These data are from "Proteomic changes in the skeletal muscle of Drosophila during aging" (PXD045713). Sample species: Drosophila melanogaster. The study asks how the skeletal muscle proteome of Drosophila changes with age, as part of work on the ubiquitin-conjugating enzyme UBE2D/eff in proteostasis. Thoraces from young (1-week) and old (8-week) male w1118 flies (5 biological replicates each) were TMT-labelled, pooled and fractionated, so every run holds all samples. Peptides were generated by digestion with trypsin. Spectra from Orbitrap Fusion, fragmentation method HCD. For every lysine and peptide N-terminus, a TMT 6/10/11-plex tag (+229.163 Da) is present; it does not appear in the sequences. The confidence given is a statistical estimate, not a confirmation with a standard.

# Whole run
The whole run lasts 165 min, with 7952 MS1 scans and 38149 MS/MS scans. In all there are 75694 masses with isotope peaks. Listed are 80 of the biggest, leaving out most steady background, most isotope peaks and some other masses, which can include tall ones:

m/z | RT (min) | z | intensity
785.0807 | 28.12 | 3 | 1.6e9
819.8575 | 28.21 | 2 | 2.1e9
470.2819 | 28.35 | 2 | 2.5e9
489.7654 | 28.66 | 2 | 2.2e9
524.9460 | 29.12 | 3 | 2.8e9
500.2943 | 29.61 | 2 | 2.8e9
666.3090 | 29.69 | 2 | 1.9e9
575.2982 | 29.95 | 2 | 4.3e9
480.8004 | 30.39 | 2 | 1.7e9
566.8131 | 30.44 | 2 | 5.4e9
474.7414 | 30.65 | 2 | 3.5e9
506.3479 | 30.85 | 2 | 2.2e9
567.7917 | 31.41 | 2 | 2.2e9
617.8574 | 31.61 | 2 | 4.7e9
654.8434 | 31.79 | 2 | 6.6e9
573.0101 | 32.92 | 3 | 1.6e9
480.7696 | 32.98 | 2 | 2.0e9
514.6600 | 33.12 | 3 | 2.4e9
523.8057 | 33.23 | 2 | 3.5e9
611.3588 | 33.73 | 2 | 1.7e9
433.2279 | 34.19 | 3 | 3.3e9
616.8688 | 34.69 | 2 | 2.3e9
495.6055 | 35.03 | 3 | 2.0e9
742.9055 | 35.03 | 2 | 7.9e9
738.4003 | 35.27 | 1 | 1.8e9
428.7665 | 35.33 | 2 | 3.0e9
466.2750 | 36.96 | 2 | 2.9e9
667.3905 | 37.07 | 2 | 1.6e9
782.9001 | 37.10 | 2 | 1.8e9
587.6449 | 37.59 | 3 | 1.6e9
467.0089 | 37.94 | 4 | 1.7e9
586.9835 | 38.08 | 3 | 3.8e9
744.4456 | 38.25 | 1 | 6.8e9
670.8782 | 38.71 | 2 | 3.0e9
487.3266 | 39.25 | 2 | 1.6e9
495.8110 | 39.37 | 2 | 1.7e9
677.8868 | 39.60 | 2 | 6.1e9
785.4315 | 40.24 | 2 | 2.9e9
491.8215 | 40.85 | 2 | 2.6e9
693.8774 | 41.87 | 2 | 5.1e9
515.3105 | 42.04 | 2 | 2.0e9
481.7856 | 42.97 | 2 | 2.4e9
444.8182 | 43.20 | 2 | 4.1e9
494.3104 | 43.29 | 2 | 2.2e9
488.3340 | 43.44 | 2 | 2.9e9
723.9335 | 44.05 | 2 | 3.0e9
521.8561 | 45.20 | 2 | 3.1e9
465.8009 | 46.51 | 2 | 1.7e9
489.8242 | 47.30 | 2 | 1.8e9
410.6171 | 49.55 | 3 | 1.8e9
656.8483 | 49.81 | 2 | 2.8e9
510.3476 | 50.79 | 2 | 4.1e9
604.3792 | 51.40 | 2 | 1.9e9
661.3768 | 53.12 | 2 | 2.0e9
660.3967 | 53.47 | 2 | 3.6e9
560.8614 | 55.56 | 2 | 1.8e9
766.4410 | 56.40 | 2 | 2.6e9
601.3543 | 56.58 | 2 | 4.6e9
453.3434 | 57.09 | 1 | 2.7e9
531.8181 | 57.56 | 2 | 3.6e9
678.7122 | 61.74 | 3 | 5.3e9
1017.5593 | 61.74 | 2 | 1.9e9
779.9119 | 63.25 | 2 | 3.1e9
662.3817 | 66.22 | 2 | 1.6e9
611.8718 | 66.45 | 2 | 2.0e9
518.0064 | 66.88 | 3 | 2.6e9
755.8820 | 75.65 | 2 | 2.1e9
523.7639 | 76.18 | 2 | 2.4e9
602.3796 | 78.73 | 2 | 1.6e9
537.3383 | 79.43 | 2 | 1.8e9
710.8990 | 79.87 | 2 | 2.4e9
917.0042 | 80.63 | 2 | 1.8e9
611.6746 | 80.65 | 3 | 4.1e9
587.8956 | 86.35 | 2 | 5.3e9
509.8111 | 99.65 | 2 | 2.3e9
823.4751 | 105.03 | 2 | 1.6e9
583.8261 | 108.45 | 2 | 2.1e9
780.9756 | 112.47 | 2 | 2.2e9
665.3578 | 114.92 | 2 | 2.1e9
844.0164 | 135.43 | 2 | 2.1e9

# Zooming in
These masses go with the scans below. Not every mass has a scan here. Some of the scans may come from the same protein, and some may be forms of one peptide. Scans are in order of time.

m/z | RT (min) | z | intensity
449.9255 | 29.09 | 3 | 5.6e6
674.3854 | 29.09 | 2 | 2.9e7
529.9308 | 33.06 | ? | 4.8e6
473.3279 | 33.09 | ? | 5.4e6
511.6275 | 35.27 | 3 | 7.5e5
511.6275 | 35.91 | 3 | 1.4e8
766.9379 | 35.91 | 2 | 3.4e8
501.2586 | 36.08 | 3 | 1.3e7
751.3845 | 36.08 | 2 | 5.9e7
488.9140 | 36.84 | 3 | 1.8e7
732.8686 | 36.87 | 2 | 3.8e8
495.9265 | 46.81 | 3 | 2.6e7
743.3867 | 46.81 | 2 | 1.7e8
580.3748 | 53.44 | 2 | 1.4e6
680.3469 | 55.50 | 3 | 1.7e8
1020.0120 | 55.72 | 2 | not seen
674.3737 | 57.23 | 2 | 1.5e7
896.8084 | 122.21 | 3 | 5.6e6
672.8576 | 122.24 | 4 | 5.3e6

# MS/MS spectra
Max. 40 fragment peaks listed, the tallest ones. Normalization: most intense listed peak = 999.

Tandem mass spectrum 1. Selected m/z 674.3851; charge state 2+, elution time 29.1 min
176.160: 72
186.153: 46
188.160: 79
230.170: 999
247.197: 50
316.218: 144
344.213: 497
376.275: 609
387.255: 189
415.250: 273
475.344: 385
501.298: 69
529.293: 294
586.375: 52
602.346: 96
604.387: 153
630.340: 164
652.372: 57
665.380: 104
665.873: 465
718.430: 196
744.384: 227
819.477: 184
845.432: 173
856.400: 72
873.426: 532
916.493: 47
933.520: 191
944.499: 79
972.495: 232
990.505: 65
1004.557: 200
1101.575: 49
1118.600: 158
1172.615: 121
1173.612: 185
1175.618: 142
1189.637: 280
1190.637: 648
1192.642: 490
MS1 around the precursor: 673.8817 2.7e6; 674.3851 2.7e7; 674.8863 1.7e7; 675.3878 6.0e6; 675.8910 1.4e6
Fragment matches: cleaved tag (230.170); y(1) (376.275); b(6) (873.426); b(1) (344.213); precursor-NH3++ (665.873); y(2) (475.344); b(3) (529.293); b(2) (415.250); b(7) (972.495); b(5) (744.384); y(7) (1004.557); y(4) (718.430); y(6) (933.520); a(2) (387.255); y(5) (819.477); a(6) (845.432); b(4) (630.340); y(3) (604.387); a(1) (316.218); precursor-H2O++ (665.380); a(4) (602.346); a(7) (944.499); b(6)-NH3 (856.400); a(3) (501.298); y(3)-H2O (586.375); y(6)-NH3 (916.493)
Candidates:
1. NANTNEVK (99%)
From: DnaJ homolog shv (shv, Q9VPQ2)

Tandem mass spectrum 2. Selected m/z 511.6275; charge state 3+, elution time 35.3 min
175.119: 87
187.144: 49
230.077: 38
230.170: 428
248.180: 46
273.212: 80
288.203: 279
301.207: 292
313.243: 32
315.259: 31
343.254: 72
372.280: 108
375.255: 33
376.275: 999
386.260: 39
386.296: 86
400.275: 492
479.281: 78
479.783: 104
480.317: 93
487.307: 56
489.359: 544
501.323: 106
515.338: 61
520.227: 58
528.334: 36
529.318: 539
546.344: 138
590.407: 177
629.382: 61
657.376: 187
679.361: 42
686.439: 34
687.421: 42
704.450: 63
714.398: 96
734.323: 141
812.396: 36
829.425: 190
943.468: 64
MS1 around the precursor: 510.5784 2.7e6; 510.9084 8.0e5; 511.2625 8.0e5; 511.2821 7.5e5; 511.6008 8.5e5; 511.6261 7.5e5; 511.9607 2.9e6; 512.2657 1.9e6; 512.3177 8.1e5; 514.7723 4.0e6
Fragment matches: y(1) (376.275); y(2) (489.359); b(3) (529.318); b(2) (400.275); cleaved tag (230.170); b(1) (301.207); b(6) (829.425); b(4) (657.376); y(3) (590.407); a(2) (372.280); a(3) (501.323); b(5) (714.398); a(1) (273.212); b(7) (943.468); y(4) (704.450); a(4) (629.382); y(4)-NH3 (687.421); int DN (230.077); b(6)-NH3 (812.396); y(4)-H2O (686.439)
Candidates:
1. AVEQGDNTLK (99%)
From: Laminin subunit gamma-1 (LanB2, P15215)

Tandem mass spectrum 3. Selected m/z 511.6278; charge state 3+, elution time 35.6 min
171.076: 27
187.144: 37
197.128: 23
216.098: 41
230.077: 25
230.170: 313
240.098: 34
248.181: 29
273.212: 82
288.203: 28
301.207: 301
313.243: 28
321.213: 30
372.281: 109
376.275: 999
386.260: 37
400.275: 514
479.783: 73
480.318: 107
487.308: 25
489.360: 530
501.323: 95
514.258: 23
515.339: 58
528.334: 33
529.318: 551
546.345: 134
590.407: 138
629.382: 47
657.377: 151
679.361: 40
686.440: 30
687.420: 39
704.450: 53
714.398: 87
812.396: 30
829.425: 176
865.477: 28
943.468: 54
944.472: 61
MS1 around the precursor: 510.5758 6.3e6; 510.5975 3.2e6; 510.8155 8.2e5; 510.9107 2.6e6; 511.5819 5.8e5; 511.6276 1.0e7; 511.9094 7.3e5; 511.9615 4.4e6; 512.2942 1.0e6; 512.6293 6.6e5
The same precursor as scan 2 and at about the same time. Recurring here: scan 2's b(4), b(5), b(6), b(7), y(1), y(2), y(3) and y(4).
Fragment matches: y(1) (376.275); b(3) (529.318); y(2) (489.360); b(2) (400.275); cleaved tag (230.170); b(1) (301.207); b(6) (829.425); b(4) (657.377); y(3) (590.407); a(2) (372.281); a(3) (501.323); b(5) (714.398); a(1) (273.212); b(7) 13C (944.472); b(7) (943.468); y(4) (704.450); a(4) (629.382); int NT (216.098); y(4)-NH3 (687.420); y(4)-H2O (686.440); b(6)-NH3 (812.396); int DN (230.077)
Candidates:
1. AVEQGDNTLK (99%)
From: Laminin subunit gamma-1 (LanB2, P15215)

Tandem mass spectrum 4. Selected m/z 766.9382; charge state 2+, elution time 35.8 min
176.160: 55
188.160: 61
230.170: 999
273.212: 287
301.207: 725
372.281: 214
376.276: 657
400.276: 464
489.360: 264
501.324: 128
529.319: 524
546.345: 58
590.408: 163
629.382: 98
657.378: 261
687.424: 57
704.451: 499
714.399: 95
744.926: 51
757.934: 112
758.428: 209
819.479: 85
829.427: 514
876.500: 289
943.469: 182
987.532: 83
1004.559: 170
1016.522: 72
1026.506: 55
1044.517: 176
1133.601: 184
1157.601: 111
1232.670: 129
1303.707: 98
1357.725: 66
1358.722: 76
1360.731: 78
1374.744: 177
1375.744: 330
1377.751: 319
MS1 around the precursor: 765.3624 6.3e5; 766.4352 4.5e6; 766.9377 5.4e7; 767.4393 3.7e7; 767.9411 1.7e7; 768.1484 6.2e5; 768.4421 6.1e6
Same neutral mass as scan 3, in a different charge state and at about the same time. Recurring here: that scan's b(4), b(5), b(6), b(7), y(1), y(2), y(3) and y(4).
Fragment matches: cleaved tag (230.170); b(1) (301.207); y(1) (376.276); b(3) (529.319); b(6) (829.427); y(4) (704.451); b(2) (400.276); y(6) (876.500); a(1) (273.212); y(2) (489.360); b(4) (657.378); a(2) (372.281); precursor-NH3++ (758.428); y(8) (1133.601); b(7) (943.469); b(8) (1044.517); y(7) (1004.559); y(3) (590.408); y(9) (1232.670); a(3) (501.324); precursor-H2O++ (757.934); b(9) (1157.601); a(4) (629.382); b(5) (714.399); y(5) (819.479); y(7)-NH3 (987.532); a(8) (1016.522); y(4)-NH3 (687.424); b(8)-H2O (1026.506)
Candidates:
1. AVEQGDNTLK (99%)
From: Laminin subunit gamma-1 (LanB2, P15215)

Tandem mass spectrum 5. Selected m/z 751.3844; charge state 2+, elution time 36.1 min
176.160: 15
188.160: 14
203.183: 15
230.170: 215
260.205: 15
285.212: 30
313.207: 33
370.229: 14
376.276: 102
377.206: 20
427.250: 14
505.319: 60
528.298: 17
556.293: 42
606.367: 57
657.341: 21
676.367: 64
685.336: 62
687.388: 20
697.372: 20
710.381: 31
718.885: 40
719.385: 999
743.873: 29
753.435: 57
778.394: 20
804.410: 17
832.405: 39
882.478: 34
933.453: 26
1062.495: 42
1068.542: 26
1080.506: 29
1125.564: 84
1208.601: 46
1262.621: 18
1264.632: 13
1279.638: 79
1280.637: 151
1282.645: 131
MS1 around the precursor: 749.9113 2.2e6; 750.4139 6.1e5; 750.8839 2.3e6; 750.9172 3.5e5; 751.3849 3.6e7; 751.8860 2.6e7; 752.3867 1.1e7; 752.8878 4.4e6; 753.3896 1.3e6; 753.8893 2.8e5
Fragment matches: precursor-CH4SO++ (719.385); cleaved tag (230.170); y(1) (376.276); y(8) (1125.564); b(5)-CH4SO (685.336); y(2) (505.319); y(4) (753.435); y(3) (606.367); b(8)-CH4SO (1062.495); b(4)-CH4SO (556.293); b(6)-CH4SO (832.405); y(5) (882.478); y(7) (1068.542); b(7)-CH4SO (933.453); b(1) (377.206); b(2)-CH4SO (370.229); b(3)-CH4SO (427.250)
Candidates:
1. M(ox)GGEEFTEK (99%)
From: Atlastin (atl, Q9VC57)

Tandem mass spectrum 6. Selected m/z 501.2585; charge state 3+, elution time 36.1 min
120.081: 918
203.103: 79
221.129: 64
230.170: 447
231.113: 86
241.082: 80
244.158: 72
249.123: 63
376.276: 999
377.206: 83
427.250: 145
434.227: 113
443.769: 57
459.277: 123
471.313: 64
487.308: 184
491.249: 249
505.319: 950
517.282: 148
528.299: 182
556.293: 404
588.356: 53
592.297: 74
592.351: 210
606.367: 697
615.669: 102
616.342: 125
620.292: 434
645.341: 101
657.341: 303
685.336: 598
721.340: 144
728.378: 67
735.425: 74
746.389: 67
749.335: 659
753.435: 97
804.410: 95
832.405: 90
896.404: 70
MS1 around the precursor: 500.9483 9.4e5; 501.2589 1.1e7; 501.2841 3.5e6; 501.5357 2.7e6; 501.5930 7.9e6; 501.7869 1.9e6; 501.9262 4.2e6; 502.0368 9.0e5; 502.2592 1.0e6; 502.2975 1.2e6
Same neutral mass as scan 5, at another charge and at about the same time. Recurring here: that scan's b(1), y(1), y(2), y(3) and y(4).
Fragment matches: y(1) (376.276); y(2) (505.319); imm(F) (120.081); y(3) (606.367); b(5) (749.335); b(5)-CH4SO (685.336); cleaved tag (230.170); b(4) (620.292); b(4)-CH4SO (556.293); b(3) (491.249); y(2)-H2O (487.308); b(3)-CH4SO (427.250); a(5) (721.340); b(2) (434.227); y(4) (753.435); b(6)-CH4SO (832.405); int FT-H2O (231.113); b(1) (377.206); y(4)-H2O (735.425); a(4) (592.297); y(2)-H2O++ (244.158); b(6) (896.404); int FT-CO (221.129); int FT (249.123); y(3)-H2O (588.356)
Candidates:
1. M(ox)GGEEFTEK (99%)
From: Atlastin (atl, Q9VC57)

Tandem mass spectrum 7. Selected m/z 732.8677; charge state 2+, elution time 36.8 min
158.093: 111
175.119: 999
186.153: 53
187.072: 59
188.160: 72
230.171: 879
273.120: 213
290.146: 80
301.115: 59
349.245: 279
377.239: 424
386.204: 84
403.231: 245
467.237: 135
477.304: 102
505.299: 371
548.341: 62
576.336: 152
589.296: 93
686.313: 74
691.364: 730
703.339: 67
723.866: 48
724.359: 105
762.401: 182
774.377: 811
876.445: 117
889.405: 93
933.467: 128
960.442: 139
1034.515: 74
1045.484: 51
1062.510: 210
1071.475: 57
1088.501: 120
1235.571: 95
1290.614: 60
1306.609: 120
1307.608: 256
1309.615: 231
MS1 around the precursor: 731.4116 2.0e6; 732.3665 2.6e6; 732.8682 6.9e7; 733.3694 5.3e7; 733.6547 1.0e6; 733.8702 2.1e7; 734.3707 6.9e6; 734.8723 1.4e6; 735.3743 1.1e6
Fragment matches: y(1) (175.119); cleaved tag (230.171); y(7) (774.377); b(4) (691.364); b(1) (377.239); b(2) (505.299); a(1) (349.245); y(3) (403.231); y(2)-NH3 (273.120); b(8) (1062.510); b(5) (762.401); b(3) (576.336); y(9) (960.442); b(7) (933.467); y(10) (1088.501); b(6) (876.445); y(1)-NH3 (158.093); precursor-NH3++ (724.359); a(2) (477.304); y(8) (889.405); y(5) (589.296); y(3)-NH3 (386.204); y(2) (290.146); y(6)-NH3 (686.313); a(8) (1034.515); y(6) (703.339); a(3) (548.341); b(10) (1290.614); int AD (187.072); int DAN (301.115); y(10)-NH3 (1071.475); b(8)-NH3 (1045.484); precursor-H2O++ (723.866)
Candidates:
1. FQADANGEIDR (99%)
From: Laminin subunit gamma-1 (LanB2, P15215)

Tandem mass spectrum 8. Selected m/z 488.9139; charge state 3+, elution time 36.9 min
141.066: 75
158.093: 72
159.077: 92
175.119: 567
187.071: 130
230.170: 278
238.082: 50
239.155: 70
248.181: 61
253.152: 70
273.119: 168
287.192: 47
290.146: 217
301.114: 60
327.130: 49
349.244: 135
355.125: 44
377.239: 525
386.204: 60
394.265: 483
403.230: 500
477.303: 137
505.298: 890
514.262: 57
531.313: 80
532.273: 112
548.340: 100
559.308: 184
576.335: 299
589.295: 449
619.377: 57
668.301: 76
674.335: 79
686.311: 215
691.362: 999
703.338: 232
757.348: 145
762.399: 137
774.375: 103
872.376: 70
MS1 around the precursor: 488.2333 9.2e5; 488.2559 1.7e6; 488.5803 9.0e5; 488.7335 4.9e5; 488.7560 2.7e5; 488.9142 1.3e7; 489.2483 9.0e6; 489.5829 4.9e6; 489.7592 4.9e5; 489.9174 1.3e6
Same neutral mass as scan 7, at another charge and at about the same time. The peaks in common include that scan's b(4), b(5), y(1), y(2), y(3), y(5), y(6) and y(7).
Fragment matches: b(4) (691.362); b(2) (505.298); y(1) (175.119); b(1) (377.239); y(3) (403.230); y(5) (589.295); b(3) (576.335); cleaved tag (230.170); y(6) (703.338); y(2) (290.146); y(6)-NH3 (686.311); b(3)-NH3 (559.308); y(2)-NH3 (273.119); y(7)-NH3 (757.348); a(2) (477.303); b(5) (762.399); a(1) (349.244); int AD (187.071); y(4) (532.273); y(7) (774.375); a(3) (548.340); int AD-CO (159.077); b(4)-NH3 (674.335); y(1)-NH3 (158.093); y(8)-NH3 (872.376); int DAN (301.114); y(3)-NH3 (386.204); y(4)-H2O (514.262)
Candidates:
1. FQADANGEIDR (99%)
From: Laminin subunit gamma-1 (LanB2, P15215)

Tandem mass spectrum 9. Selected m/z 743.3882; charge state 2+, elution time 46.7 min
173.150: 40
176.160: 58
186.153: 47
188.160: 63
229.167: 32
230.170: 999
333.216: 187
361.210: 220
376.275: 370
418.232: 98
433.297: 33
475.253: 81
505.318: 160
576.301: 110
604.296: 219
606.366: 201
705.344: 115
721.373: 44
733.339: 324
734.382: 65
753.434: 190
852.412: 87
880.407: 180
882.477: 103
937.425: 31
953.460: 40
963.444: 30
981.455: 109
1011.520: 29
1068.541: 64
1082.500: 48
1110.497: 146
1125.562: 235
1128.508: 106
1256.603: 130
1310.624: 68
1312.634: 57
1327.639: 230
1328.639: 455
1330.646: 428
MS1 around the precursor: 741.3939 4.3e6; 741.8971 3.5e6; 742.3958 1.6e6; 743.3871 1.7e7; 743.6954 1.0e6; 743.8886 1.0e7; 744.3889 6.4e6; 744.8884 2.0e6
Relative to scan 6, this peptide measures about 15.99 Da lighter. Recurring here: that scan's y(1), y(2), y(3) and y(4). Moved by the same mass: scan 6's b(1) to 361.210, b(2) to 418.232, b(3) to 475.253, b(4) to 604.296, b(5) to 733.339.
Fragment matches: cleaved tag (230.170); y(1) (376.275); b(5) (733.339); y(8) (1125.562); b(1) (361.210); b(4) (604.296); y(3) (606.366); y(4) (753.434); a(1) (333.216); b(6) (880.407); y(2) (505.318); b(8) (1110.497); a(5) (705.344); a(4) (576.301); b(7) (981.455); y(5) (882.477); b(2) (418.232); a(6) (852.412); b(3) (475.253); precursor-H2O++ (734.382); y(7) (1068.541); a(8) (1082.500); a(7) (953.460); b(7)-H2O (963.444); y(6) (1011.520)
Candidates:
1. MGGEEFTEK (99%)
From: Atlastin (atl, Q9VC57)

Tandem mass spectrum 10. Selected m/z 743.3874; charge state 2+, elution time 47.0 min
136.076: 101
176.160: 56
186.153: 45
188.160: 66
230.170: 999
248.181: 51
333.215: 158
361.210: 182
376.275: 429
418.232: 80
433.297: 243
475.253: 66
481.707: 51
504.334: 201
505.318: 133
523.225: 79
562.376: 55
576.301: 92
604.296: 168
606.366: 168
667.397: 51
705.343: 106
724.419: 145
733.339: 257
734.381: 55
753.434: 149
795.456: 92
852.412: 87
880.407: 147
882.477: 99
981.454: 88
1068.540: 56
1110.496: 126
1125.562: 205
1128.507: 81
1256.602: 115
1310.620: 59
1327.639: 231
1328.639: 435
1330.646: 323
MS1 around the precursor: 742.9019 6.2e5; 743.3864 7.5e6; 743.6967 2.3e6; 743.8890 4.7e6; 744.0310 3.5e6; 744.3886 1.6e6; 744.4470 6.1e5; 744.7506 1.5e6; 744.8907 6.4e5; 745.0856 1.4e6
The same precursor as scan 9 and at about the same time. The peaks in common include that scan's b(8), y(1), y(2), y(3), y(4), y(5), y(7) and y(8).
Fragment matches: cleaved tag (230.170); y(1) (376.275); b(5) (733.339); y(8) (1125.562); b(1) (361.210); b(4) (604.296); y(3) (606.366); a(1) (333.215); y(4) (753.434); b(6) (880.407); y(2) (505.318); b(8) (1110.496); a(5) (705.343); y(5) (882.477); a(4) (576.301); b(7) (981.454); a(6) (852.412); b(2) (418.232); b(3) (475.253); y(7) (1068.540); precursor-H2O++ (734.381)
Candidates:
1. MGGEEFTEK (99%)
From: Atlastin (atl, Q9VC57)

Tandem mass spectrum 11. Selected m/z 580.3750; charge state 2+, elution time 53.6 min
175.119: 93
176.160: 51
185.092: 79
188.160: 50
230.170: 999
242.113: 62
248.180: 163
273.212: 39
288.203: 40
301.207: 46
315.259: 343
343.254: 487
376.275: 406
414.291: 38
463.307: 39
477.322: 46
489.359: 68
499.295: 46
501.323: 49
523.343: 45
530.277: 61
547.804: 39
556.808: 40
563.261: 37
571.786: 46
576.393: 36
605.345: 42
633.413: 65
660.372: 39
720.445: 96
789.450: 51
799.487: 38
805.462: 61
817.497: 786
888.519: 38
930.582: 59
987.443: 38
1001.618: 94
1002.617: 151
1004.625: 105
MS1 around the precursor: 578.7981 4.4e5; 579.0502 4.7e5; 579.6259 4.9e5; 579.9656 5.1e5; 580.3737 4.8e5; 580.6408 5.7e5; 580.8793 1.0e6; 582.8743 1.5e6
Fragment matches: cleaved tag (230.170); y(6) (817.497); b(1) (343.254); y(1) (376.275); a(1) (315.259); y(5) (720.445); int PS (185.092); y(2) (489.359); y(4) (633.413); int PSG (242.113); y(6)-H2O (799.487); y(3) (576.393)
Candidates:
1. LPSGSLK (99%)
From: LD01527p (ssp3, Q9VJ35)

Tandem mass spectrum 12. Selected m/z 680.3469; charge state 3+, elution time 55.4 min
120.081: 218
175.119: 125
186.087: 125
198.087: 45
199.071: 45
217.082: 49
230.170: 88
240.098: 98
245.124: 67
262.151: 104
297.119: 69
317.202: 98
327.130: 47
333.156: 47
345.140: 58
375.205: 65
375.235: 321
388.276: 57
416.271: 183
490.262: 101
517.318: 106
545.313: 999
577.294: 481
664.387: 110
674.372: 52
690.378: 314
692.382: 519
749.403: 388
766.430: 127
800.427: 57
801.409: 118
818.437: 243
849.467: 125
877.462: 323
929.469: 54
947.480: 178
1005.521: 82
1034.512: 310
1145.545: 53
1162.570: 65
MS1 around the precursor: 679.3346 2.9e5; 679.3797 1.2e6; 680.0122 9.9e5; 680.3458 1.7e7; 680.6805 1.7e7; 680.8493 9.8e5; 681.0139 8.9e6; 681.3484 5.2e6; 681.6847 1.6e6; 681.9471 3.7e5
Fragment matches: b(3) (545.313); b(4) (692.382); y(5) (577.294); b(5) (749.403); b(6) (877.462); y(3) (375.235); y(6) (690.378); y(9) (1034.512); y(7) (818.437); imm(F) (120.081); b(2) (416.271); y(8) (947.480); y(1) (175.119); a(6) (849.467); int GQ (186.087); y(7)-NH3 (801.409); a(4) (664.387); a(3) (517.318); y(2) (262.151); y(4) (490.262); b(1) (317.202); cleaved tag (230.170); b(7) (1005.521); y(2)-NH3 (245.124); y(10) (1162.570); int QSE (345.140); y(7)-H2O (800.427); a(2) (388.276); y(8)-H2O (929.469); y(10)-NH3 (1145.545); b(4)-H2O (674.372); int SE (217.082); int FGQ (333.156); int QSE-H2O (327.130); int SE-H2O (199.071)
Candidates:
1. SVEFGQQSEQISDISR (99%)
From: Laminin subunit gamma-1 (LanB2, P15215)

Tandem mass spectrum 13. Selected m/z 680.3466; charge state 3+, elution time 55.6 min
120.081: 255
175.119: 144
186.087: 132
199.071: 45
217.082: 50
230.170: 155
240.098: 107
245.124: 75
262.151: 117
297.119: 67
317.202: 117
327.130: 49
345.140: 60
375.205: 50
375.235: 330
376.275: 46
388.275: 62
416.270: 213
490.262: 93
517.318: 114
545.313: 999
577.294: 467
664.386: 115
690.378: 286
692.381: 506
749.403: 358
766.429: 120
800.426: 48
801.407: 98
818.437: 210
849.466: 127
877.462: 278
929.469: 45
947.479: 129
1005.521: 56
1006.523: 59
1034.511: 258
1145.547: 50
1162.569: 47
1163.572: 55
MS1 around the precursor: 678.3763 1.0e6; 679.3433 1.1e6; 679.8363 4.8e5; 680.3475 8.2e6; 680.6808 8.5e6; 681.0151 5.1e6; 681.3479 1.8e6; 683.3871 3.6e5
The same precursor as scan 12 and at about the same time. Recurring here: that scan's y(3), y(4), y(5), y(6), y(7), y(8), y(9) and y(10).
Fragment matches: b(3) (545.313); b(4) (692.381); y(5) (577.294); b(5) (749.403); y(3) (375.235); y(6) (690.378); b(6) (877.462); y(9) (1034.511); imm(F) (120.081); b(2) (416.270); y(7) (818.437); cleaved tag (230.170); y(1) (175.119); int GQ (186.087); y(8) (947.479); a(6) (849.466); y(2) (262.151); b(1) (317.202); a(4) (664.386); a(3) (517.318); y(7)-NH3 (801.407); y(4) (490.262); y(2)-NH3 (245.124); a(2) (388.275); int QSE (345.140); b(7) 13C (1006.523); b(7) (1005.521); y(10) 13C (1163.572); y(10)-NH3 (1145.547); int SE (217.082); int QSE-H2O (327.130); y(7)-H2O (800.426); y(10) (1162.569); y(8)-H2O (929.469); int SE-H2O (199.071)
Candidates:
1. SVEFGQQSEQISDISR (99%)
From: Laminin subunit gamma-1 (LanB2, P15215)

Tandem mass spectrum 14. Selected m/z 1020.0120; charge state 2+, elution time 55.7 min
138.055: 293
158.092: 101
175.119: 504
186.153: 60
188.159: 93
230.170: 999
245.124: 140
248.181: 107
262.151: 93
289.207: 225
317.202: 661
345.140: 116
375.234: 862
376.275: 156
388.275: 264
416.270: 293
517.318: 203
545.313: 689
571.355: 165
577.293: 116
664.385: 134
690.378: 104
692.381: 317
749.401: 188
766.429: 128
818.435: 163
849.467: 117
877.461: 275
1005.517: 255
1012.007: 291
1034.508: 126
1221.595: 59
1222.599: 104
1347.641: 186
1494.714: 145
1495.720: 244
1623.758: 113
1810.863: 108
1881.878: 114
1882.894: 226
The same neutral mass as scan 13, in a different charge state and at about the same time. Shared peaks include scan 13's b(7), y(1), y(2), y(3), y(5), y(6), y(7) and y(9).
Fragment matches: cleaved tag (230.170); y(3) (375.234); b(3) (545.313); b(1) (317.202); y(1) (175.119); b(4) (692.381); b(2) (416.270); b(6) (877.461); a(2) (388.275); b(7) (1005.517); y(13) 13C (1495.720); a(1) (289.207); a(3) (517.318); b(5) (749.401); y(12) (1347.641); y(7) (818.435); y(13) (1494.714); y(2)-NH3 (245.124); a(4) (664.385); y(9) (1034.508); a(6) (849.467); y(5) (577.293); int QSE (345.140); y(14) (1623.758); y(6) (690.378); y(1)-NH3 (158.092); y(2) (262.151); b(9) (1221.595)
Candidates:
1. SVEFGQQSEQISDISR (99%)
From: Laminin subunit gamma-1 (LanB2, P15215)

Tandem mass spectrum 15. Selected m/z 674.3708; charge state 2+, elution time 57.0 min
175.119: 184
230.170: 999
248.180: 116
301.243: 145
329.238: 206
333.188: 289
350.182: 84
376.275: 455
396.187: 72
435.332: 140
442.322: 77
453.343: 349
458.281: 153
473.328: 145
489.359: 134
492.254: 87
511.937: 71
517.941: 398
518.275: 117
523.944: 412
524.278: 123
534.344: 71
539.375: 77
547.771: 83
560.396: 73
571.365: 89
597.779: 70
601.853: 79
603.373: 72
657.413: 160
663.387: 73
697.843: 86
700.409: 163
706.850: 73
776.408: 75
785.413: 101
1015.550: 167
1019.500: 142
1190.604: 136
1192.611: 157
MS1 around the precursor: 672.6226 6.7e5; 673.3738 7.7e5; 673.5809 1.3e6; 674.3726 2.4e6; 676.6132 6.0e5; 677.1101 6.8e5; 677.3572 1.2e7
Fragment matches: cleaved tag (230.170); y(3) (333.188); b(1) (329.238); y(1) (175.119); b(7) (1015.550); b(4) (700.409); a(1) (301.243); y(9) (1019.500); b(3) (571.365); b(2) (442.322)
Candidates:
1. VIEELSDASR (99%)
From: Beaten path IV, isoform B (beat-IV, A0A0B4KGP4)

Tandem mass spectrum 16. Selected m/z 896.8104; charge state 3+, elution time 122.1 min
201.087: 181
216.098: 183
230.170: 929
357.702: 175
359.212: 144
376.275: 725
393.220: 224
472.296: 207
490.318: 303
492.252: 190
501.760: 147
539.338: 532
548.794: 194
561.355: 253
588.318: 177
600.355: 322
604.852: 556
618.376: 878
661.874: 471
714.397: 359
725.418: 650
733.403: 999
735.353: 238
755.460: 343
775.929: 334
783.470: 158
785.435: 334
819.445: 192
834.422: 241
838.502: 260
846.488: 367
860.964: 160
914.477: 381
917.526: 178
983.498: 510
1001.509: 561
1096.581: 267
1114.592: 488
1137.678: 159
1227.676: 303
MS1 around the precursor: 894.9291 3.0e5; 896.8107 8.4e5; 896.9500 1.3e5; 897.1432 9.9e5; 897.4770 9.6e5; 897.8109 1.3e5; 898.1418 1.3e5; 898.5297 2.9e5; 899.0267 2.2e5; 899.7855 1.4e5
Fragment matches: y(5) (733.403); cleaved tag (230.170); y(4) (618.376); y(1) (376.275); b(7) (1001.509); b(7)-H2O (983.498); b(8) (1114.592); b(6) (914.477); y(6) (846.488); b(4) (714.397); b(5) (785.435); b(3) (600.355); b(9) (1227.676); y(2) (490.318); b(8)-H2O (1096.581); y(3) (561.355); b(2) (472.296); int SQ (216.098); int AE (201.087); y(7) (917.526); b(1) (359.212)
Candidates:
1. EIQNAESLISQAEEALDGANK (99%)
From: Laminin subunit gamma-1 (LanB2, P15215)

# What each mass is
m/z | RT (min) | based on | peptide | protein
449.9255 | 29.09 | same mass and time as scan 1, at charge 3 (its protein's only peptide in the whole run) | NANTNEVK | shv (rests on one peptide)
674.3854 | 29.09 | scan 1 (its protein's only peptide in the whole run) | NANTNEVK | shv (rests on one peptide)
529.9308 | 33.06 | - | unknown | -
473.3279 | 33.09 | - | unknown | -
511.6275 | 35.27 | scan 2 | AVEQGDNTLK | LanB2
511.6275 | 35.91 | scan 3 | AVEQGDNTLK | LanB2
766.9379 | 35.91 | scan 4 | AVEQGDNTLK | LanB2
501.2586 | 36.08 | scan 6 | M(ox)GGEEFTEK | atl
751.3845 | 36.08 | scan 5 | M(ox)GGEEFTEK | atl
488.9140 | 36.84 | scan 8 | FQADANGEIDR | LanB2
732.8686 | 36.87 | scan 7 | FQADANGEIDR | LanB2
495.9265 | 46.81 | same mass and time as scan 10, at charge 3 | MGGEEFTEK | atl
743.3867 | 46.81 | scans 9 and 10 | MGGEEFTEK | atl
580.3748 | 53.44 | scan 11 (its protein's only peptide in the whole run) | LPSGSLK | ssp3 (rests on one peptide)
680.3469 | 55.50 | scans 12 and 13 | SVEFGQQSEQISDISR | LanB2
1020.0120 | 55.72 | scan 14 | SVEFGQQSEQISDISR | LanB2
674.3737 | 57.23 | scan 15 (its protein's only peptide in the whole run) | VIEELSDASR | beat-IV (rests on one peptide)
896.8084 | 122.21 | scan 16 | EIQNAESLISQAEEALDGANK | LanB2
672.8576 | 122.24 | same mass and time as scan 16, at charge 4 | EIQNAESLISQAEEALDGANK | LanB2

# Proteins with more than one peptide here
- Scans 2, 3, 4, 7, 8, 12, 13, 14 and 16: 4 peptides of Laminin subunit gamma-1 (LanB2, P15215). These scans cover residues 1142-1152, 1193-1208, 1382-1391 and 1427-1447 of its 1639 residues.